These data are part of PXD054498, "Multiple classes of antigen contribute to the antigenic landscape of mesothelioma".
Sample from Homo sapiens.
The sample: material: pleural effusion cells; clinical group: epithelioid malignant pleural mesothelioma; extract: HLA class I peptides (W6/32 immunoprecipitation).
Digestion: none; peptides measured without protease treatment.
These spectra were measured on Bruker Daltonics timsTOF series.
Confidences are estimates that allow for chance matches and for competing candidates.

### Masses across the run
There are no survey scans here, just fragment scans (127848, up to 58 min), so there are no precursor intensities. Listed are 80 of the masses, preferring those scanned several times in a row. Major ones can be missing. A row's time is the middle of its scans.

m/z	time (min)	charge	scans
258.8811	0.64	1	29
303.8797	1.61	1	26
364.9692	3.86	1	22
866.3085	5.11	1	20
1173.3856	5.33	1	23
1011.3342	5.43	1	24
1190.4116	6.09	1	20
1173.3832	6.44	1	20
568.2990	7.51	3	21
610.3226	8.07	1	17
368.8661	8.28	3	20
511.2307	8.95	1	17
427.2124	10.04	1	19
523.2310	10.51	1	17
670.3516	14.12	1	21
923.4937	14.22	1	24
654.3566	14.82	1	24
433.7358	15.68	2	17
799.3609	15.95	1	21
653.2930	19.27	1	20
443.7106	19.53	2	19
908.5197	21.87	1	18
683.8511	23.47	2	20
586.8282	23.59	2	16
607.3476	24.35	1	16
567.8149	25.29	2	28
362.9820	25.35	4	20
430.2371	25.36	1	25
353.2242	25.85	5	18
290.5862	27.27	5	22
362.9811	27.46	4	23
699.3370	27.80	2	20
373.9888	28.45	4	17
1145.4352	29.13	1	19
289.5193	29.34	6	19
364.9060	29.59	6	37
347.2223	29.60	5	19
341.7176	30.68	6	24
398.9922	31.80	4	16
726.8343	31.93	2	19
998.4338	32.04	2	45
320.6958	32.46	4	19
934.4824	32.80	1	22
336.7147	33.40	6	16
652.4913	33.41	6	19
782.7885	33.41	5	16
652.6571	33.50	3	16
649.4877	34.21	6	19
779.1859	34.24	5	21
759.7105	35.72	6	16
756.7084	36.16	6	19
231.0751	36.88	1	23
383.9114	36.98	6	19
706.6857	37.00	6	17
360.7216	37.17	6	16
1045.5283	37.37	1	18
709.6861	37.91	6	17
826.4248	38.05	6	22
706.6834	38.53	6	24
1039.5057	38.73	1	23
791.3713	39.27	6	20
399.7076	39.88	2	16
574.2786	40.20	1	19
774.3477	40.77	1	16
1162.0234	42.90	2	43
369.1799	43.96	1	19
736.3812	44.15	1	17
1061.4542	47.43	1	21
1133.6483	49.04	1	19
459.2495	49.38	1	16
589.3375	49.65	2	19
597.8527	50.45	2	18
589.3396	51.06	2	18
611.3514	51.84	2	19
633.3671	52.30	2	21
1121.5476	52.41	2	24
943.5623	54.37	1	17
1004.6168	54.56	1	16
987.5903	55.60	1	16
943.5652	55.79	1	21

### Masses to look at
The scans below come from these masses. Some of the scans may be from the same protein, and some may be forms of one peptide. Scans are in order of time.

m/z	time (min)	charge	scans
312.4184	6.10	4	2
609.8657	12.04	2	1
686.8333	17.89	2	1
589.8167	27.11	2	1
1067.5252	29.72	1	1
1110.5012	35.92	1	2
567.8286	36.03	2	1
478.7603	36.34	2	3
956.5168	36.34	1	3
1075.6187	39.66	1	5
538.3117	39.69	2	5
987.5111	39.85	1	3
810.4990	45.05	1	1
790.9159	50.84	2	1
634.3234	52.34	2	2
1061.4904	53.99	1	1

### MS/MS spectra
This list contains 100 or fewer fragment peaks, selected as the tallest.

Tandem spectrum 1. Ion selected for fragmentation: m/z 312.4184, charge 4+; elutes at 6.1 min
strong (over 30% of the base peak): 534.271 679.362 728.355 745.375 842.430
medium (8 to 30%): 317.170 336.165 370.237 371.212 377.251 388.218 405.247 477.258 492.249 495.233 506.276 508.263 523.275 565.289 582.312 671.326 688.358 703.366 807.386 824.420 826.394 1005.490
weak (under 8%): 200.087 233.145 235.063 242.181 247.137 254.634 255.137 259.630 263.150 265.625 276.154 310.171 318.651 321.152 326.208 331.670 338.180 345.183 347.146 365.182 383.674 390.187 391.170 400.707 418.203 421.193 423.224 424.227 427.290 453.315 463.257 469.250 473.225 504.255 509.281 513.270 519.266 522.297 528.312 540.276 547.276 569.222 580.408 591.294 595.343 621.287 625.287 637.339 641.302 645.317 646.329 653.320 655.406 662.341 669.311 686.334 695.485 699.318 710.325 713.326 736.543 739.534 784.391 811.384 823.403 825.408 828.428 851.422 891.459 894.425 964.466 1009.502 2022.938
Sequence: none found

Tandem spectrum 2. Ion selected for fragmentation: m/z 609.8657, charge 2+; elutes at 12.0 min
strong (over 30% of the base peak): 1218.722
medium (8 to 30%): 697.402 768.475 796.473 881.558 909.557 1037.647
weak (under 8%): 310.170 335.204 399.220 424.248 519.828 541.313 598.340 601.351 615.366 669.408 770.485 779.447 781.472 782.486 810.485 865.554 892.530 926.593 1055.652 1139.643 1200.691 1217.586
Sequence: RQKQGVVLKY (0.99)
Labelled peaks:
* 310.170 = y2
* 541.313 = b4
* 598.340 = b5
* 601.351 = prec-NH3++
* 669.408 = a6
* 697.402 = b6
* 768.475 = a7
* 779.447 = b7-NH3
* 796.473 = b7
* 881.558 = a8
* 892.530 = b8-NH3
* 909.557 = b8
* 1037.647 = b9
* 1218.722 = prec

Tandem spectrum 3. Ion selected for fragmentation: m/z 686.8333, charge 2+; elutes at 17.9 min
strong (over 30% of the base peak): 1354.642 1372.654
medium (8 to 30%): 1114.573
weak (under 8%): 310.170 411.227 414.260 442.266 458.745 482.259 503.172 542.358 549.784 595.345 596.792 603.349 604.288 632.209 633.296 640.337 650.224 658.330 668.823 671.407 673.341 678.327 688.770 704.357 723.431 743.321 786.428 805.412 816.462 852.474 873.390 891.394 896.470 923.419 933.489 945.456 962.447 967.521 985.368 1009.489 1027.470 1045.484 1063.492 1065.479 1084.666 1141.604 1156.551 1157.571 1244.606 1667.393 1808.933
Sequence: EEFDEKIATKY (0.99)
Labelled peaks:
* 310.170 = y2
* 411.227 = y3
* 442.266 = int EKIA
* 482.259 = y4
* 503.172 = b4-H2O
* 595.345 = y5
* 632.209 = b5-H2O
* 650.224 = b5
* 678.327 = prec-NH3++
* 723.431 = y6
* 852.474 = y7
* 873.390 = b7-H2O
* 891.394 = b7
* 962.447 = b8
* 967.521 = y8
* 1045.484 = b9-H2O
* 1063.492 = b9
* 1114.573 = y9
* 1372.654 = prec

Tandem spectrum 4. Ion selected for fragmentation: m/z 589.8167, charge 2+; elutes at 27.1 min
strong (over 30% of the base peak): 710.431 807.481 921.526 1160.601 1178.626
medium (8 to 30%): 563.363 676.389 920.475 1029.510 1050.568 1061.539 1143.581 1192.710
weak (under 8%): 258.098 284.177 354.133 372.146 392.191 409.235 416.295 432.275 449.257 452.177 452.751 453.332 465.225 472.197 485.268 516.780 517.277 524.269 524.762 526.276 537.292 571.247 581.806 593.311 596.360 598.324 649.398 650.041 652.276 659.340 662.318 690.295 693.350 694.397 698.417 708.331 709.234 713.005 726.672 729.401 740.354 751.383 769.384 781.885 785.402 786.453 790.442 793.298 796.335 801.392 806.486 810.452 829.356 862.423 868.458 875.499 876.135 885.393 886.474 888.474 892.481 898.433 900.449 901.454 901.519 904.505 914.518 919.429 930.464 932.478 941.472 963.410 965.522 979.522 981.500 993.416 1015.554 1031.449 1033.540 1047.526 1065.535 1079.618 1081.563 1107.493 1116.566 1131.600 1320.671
Sequence: QENPFFRKL (0.99)
Labelled peaks:
* 372.146 = b3
* 392.191 = int PFF
* 416.295 = y3
* 432.275 = int FRK
* 452.177 = b4-NH3
* 452.751 = y7-NH3++
* 516.780 = y8-H2O++
* 517.277 = y8-NH3++
* 524.269 = b8++
* 563.363 = y4
* 676.389 = int PFFRK
* 710.431 = y5
* 807.481 = y6
* 904.505 = y7-NH3
* 919.429 = b7
* 921.526 = y7
* 1029.510 = b8-H2O
* 1033.540 = y8-NH3
* 1047.526 = b8
* 1050.568 = y8
* 1178.626 = prec

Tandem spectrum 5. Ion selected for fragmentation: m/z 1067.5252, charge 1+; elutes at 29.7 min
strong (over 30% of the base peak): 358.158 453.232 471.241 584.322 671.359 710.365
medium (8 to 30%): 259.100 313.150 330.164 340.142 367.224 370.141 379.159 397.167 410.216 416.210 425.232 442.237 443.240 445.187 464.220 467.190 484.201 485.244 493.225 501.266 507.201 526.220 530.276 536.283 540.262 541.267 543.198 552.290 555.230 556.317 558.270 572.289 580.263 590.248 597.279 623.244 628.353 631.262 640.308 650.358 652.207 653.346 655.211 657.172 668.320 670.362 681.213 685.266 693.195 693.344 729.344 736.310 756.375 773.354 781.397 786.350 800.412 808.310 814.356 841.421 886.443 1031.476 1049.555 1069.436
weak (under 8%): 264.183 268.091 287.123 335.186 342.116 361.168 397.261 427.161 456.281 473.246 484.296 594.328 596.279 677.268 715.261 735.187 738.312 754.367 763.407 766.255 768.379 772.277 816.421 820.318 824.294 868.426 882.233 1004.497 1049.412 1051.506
Sequence: EEVLLSQSY (0.99)
Labelled peaks:
* 330.164 = a3
* 358.158 = b3
* 379.159 = y3-H2O
* 397.167 = y3
* 416.210 = int LSQS
* 443.240 = a4
* 453.232 = b4-H2O
* 471.241 = b4
* 484.201 = y4
* 580.263 = y5-NH3
* 584.322 = b5
* 597.279 = y5
* 653.346 = b6-H2O
* 671.359 = b6
* 693.344 = y6-NH3
* 710.365 = y6
* 781.397 = b7-H2O
* 868.426 = b8-H2O
* 886.443 = b8

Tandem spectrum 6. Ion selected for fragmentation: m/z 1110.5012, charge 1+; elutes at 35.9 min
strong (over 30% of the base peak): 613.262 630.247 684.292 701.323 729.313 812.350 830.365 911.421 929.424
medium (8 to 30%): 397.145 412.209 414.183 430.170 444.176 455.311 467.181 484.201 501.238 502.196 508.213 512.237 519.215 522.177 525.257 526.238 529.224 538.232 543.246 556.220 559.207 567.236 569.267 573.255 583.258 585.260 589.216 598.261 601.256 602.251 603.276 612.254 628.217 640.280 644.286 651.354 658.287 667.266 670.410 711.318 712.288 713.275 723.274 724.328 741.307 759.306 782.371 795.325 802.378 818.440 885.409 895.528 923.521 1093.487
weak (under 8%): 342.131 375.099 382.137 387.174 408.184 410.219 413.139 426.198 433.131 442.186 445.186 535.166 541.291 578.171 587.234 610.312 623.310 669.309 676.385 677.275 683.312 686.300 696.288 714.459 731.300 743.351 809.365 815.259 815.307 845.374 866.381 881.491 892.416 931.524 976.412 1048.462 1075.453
Sequence: AEWDQVTVY (0.99)
Labelled peaks:
* 387.174 = b3
* 430.170 = int WDQ
* 502.196 = b4
* 559.207 = int EWDQ
* 602.251 = a5
* 612.254 = b5-H2O
* 630.247 = b5
* 701.323 = a6
* 711.318 = b6-H2O
* 712.288 = b6-NH3
* 724.328 = y6
* 729.313 = b6
* 802.378 = a7
* 812.350 = b7-H2O
* 830.365 = b7
* 892.416 = y7-H2O
* 911.421 = b8-H2O
* 929.424 = b8
* 1093.487 = prec-NH3

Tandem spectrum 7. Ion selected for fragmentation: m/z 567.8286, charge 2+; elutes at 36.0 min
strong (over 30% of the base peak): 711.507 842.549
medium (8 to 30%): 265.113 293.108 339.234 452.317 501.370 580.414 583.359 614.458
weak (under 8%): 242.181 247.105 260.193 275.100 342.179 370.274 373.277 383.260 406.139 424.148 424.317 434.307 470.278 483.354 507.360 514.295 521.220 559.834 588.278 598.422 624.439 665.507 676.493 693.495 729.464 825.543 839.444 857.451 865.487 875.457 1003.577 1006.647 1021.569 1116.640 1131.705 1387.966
Sequence: EYMPIKLKI (0.99)
Labelled peaks:
* 242.181 = y2-H2O
* 260.193 = y2
* 265.113 = a2
* 275.100 = b2-H2O
* 293.108 = b2
* 339.234 = int PIK
* 342.179 = int MPI
* 370.274 = int KLK
* 373.277 = y3
* 406.139 = b3-H2O
* 424.148 = b3
* 452.317 = int PIKL
* 470.278 = int MPIK
* 483.354 = y4-H2O
* 501.370 = y4
* 580.414 = int PIKLK
* 614.458 = y5
* 711.507 = y6
* 842.549 = y7
* 857.451 = b7-H2O
* 875.457 = b7
* 1003.577 = b8

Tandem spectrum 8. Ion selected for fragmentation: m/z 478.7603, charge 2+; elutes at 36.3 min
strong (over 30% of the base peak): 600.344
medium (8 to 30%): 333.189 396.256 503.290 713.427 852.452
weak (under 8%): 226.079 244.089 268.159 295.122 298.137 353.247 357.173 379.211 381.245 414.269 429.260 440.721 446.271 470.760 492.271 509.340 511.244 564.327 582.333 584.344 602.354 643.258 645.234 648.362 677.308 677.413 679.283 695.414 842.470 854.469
Sequence: NELPGLKW (0.99)
Labelled peaks:
* 226.079 = b2-H2O
* 244.089 = b2
* 268.159 = int LPG
* 333.189 = y2
* 357.173 = b3
* 381.245 = int LPGL
* 396.256 = int PGLK
* 446.271 = y3
* 503.290 = y4
* 511.244 = b5
* 600.344 = y5
* 713.427 = y6
* 842.470 = y7

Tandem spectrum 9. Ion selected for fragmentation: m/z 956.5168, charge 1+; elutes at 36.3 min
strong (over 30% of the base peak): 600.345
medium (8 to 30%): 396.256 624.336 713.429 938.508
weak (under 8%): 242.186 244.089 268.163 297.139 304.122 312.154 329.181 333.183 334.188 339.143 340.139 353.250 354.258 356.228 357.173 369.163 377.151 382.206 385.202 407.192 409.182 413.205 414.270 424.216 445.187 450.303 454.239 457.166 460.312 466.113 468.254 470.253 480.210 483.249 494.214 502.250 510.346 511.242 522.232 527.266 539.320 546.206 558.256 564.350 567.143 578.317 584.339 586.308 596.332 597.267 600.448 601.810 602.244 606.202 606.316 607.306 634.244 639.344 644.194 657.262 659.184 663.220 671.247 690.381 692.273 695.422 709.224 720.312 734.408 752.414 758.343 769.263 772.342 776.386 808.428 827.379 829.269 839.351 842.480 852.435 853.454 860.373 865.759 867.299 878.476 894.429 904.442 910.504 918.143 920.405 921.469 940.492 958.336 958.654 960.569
The same neutral mass as scan 8, at another charge and at about the same time. The peaks in common include that scan's b2, b3, b5, y2, y5, y6 and y7.
Sequence: NELPGLKW (0.99)
Labelled peaks:
* 242.186 = int LK
* 244.089 = b2
* 268.163 = int LPG
* 329.181 = a3
* 333.183 = y2
* 357.173 = b3
* 396.256 = int PGLK
* 454.239 = b4
* 483.249 = a5
* 494.214 = b5-NH3
* 511.242 = b5
* 596.332 = a6
* 600.345 = y5
* 606.316 = b6-H2O
* 607.306 = b6-NH3
* 624.336 = b6
* 713.429 = y6
* 734.408 = b7-H2O
* 752.414 = b7
* 842.480 = y7
* 938.508 = prec-H2O

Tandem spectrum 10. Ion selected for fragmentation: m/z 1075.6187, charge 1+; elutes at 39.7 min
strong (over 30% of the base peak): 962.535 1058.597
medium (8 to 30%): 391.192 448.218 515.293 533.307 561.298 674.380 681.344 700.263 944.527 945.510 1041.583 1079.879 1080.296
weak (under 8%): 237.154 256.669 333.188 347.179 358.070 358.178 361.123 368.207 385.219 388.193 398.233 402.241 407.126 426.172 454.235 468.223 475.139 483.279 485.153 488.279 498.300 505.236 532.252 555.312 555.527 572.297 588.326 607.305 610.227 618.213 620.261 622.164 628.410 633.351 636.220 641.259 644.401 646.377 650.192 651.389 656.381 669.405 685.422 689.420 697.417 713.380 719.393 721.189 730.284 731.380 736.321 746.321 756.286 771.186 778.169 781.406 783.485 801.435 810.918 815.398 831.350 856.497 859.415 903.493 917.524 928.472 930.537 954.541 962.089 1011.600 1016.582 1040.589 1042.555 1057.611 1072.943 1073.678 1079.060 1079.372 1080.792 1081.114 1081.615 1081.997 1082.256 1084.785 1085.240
Sequence: NYIGLINRI (0.99)
Labelled peaks:
* 391.192 = b3
* 398.233 = int GLIN
* 402.241 = y3
* 448.218 = b4
* 498.300 = y4-NH3
* 533.307 = a5
* 561.298 = b5
* 628.410 = y5
* 646.377 = a6
* 656.381 = b6-H2O
* 674.380 = b6
* 685.422 = y6
* 944.527 = b8
* 1057.611 = prec-H2O
* 1058.597 = prec-NH3

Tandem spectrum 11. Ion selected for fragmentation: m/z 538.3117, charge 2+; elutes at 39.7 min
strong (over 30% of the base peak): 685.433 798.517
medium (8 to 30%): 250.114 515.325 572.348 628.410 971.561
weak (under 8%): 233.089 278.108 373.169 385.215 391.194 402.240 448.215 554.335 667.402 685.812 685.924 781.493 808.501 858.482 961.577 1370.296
The same neutral mass as scan 10, at another charge and at about the same time. Shared peaks include scan 10's b3, b4, y3, y5 and y6.
Sequence: NYIGLINRI (0.99)
Labelled peaks:
* 250.114 = a2
* 278.108 = b2
* 385.215 = y3-NH3
* 391.194 = b3
* 402.240 = y3
* 448.215 = b4
* 515.325 = y4
* 628.410 = y5
* 685.433 = y6
* 781.493 = y7-NH3
* 798.517 = y7
* 961.577 = y8

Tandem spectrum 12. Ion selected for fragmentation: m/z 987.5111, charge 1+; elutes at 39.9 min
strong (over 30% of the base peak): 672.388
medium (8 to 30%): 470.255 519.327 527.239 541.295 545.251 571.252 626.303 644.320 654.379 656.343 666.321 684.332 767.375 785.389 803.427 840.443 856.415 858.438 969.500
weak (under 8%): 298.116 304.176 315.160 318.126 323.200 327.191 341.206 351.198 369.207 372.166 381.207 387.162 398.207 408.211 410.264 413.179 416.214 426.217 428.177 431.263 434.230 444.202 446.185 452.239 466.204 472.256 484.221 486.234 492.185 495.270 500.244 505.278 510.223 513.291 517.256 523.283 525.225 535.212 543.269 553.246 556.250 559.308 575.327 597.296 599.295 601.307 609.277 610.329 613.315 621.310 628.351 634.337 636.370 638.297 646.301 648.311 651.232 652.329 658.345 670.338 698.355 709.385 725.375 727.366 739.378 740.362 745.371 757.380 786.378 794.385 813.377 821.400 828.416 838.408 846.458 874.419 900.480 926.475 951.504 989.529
Sequence: SPMPGTLTAL (0.99)
Labelled peaks:
* 369.207 = int PGTL
* 387.162 = int MPGT
* 413.179 = b4
* 470.255 = int PGTLT
* 484.221 = int PMPGT
* 541.295 = int PGTLTA
* 553.246 = b6-H2O
* 571.252 = b6
* 575.327 = y6
* 597.296 = int PMPGTL
* 654.379 = y7-H2O
* 656.343 = a7
* 666.321 = b7-H2O
* 672.388 = y7
* 684.332 = b7
* 757.380 = a8
* 767.375 = b8-H2O
* 785.389 = b8
* 803.427 = y8
* 828.416 = a9
* 838.408 = b9-H2O
* 856.415 = b9
* 900.480 = y9
* 969.500 = prec-H2O

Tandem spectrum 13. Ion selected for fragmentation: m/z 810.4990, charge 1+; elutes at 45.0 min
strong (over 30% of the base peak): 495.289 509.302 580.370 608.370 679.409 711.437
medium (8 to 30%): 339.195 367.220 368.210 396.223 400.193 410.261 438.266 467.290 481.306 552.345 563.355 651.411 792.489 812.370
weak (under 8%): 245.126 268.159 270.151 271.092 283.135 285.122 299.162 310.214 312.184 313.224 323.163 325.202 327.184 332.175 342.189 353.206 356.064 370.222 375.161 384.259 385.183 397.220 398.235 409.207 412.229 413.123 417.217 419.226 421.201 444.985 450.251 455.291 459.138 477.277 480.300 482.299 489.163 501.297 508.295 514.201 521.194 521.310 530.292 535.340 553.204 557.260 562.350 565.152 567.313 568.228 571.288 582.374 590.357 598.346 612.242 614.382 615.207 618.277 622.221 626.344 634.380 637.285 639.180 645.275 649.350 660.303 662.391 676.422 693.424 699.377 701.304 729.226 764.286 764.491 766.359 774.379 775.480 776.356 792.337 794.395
Sequence: VPLGAGIAL (0.99)
Labelled peaks:
* 268.159 = int PLG
* 310.214 = b3
* 339.195 = int PLGA
* 396.223 = int PLGAG
* 397.220 = int PLGAG isotope
* 438.266 = b5
* 467.290 = a6
* 477.277 = b6-H2O
* 495.289 = b6
* 501.297 = y6
* 509.302 = int PLGAGI
* 580.370 = a7
* 590.357 = b7-H2O
* 608.370 = b7
* 614.382 = y7
* 651.411 = a8
* 679.409 = b8
* 711.437 = y8
* 792.489 = prec-H2O

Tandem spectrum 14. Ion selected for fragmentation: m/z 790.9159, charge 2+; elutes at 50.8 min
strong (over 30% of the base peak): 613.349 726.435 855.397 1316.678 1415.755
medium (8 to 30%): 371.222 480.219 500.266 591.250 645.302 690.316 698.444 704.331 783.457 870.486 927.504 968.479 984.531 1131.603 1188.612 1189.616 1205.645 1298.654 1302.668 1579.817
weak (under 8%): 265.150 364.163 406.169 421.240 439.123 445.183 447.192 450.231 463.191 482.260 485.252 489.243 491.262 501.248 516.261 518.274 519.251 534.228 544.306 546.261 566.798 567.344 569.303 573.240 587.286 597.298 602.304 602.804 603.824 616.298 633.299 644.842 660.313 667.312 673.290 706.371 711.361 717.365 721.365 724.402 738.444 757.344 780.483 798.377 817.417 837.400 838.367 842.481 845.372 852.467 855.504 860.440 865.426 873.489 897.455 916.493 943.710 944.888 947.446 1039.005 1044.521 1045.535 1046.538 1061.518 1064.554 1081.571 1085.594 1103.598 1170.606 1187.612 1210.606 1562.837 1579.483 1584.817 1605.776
Sequence: KEIELIGSGGFGQVF (0.99)
Labelled peaks:
* 265.150 = y2
* 371.222 = b3
* 450.231 = y4
* 482.260 = b4-H2O
* 485.252 = int EIEL
* 500.266 = b4
* 597.298 = y5
* 613.349 = b5
* 698.444 = a6
* 726.435 = b6
* 783.457 = b7
* 798.377 = y8
* 837.400 = y9-H2O
* 838.367 = y9-NH3
* 852.467 = b8-H2O
* 855.397 = y9
* 870.486 = b8
* 927.504 = b9
* 968.479 = y10
* 984.531 = b10
* 1064.554 = y11-NH3
* 1081.571 = y11
* 1103.598 = a11
* 1131.603 = b11
* 1170.606 = b12-H2O
* 1188.612 = b12
* 1189.616 = b12 isotope
* 1210.606 = y12
* 1298.654 = b13-H2O
* 1316.678 = b13
* 1415.755 = b14

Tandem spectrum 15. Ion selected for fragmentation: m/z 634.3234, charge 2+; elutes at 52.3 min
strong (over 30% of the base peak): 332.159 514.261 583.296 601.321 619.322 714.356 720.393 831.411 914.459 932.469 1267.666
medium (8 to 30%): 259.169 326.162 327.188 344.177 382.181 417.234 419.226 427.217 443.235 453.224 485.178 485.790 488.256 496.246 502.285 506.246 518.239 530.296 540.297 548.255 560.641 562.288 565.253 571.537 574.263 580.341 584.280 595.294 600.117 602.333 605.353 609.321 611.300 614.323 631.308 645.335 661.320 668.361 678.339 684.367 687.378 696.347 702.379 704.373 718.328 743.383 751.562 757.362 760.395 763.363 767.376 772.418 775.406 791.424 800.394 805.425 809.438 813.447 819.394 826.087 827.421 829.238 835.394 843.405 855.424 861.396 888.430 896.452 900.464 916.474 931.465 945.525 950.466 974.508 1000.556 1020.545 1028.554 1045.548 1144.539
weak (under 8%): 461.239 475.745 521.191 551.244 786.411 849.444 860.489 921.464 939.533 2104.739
Sequence: AFLSSLTETIEG (0.90)
Labelled peaks:
* 344.177 = int LTE
* 419.226 = b4
* 488.256 = b5-H2O
* 506.246 = b5
* 548.255 = y5
* 601.321 = b6-H2O
* 602.333 = b6-H2O isotope
* 619.322 = b6
* 631.308 = y6-H2O
* 702.379 = b7-H2O
* 720.393 = b7
* 831.411 = b8-H2O
* 849.444 = b8
* 932.469 = b9-H2O
* 950.466 = b9
* 1045.548 = b10-H2O

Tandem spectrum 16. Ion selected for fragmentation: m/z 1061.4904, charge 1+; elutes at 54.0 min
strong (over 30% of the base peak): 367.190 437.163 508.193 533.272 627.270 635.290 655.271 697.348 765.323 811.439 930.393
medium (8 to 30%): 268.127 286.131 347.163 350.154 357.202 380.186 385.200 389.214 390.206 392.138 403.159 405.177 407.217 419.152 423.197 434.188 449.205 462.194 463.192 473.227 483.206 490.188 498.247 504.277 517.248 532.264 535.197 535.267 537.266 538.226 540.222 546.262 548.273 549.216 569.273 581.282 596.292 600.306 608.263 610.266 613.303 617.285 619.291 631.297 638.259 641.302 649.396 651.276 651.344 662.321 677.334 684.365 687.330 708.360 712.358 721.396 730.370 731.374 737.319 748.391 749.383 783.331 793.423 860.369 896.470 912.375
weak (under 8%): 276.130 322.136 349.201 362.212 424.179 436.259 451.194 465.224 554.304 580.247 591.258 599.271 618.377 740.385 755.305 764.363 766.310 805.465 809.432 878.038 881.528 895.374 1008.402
Sequence: SYADAFQFL (0.99)
Labelled peaks:
* 322.136 = b3
* 347.163 = int AFQ
* 389.214 = y3-H2O
* 405.177 = int ADAF
* 407.217 = y3
* 419.152 = b4-H2O
* 423.197 = int FQF
* 437.163 = b4
* 462.194 = int DAFQ
* 490.188 = b5-H2O
* 508.193 = b5
* 537.266 = y4-NH3
* 554.304 = y4
* 627.270 = a6
* 655.271 = b6
* 740.385 = y6
* 765.323 = b7-H2O
* 766.310 = b7-NH3
* 783.331 = b7
* 912.375 = b8-H2O
* 930.393 = b8
Another precursor seems to contribute: SYIPSTVFF [z=1] - b5 548.273, y5 600.306, y6 697.348, b7 748.391

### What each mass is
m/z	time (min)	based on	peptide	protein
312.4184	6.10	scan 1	unknown	-
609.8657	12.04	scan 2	RQKQGVVLKY	EIF2AK2
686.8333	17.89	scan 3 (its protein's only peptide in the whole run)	EEFDEKIATKY	POLA1 (rests on one peptide)
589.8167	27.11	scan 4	QENPFFRKL	NSUN2
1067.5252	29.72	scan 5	EEVLLSQSY	SBNO1
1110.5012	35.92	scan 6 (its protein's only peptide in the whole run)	AEWDQVTVY	LAS1L (rests on one peptide)
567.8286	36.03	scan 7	EYMPIKLKI	SBNO1
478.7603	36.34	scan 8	NELPGLKW	NSUN2
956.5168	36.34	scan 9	NELPGLKW	NSUN2
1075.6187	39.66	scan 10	NYIGLINRI	EIF2AK2
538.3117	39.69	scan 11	NYIGLINRI	EIF2AK2
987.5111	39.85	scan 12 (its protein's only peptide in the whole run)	SPMPGTLTAL	RAD1 (rests on one peptide)
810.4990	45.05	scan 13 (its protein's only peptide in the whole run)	VPLGAGIAL	PDHA1 (rests on one peptide)
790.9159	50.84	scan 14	KEIELIGSGGFGQVF	EIF2AK2
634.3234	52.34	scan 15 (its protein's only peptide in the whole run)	AFLSSLTETIEG	CFB (rests on one peptide)
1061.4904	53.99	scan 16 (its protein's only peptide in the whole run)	SYADAFQFL	RTL5 (rests on one peptide)

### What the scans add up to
- Scans 2, 10, 11 and 14: 3 peptides of Interferon-induced, double-stranded RNA-activated protein kinase (EIF2AK2, P19525). These scans cover residues 18-27, 100-108 and 268-282 of its 551 residues.
- Scans 4, 8 and 9: 2 peptides of RNA cytosine C(5)-methyltransferase NSUN2 (NSUN2, Q08J23). These scans cover residues 350-357 and 633-641 of its 767 residues.
- Scans 5 and 7: 2 peptides of Protein strawberry notch homolog 1 (SBNO1, A3KN83). These scans cover residues 244-252 and 546-554 of its 1393 residues.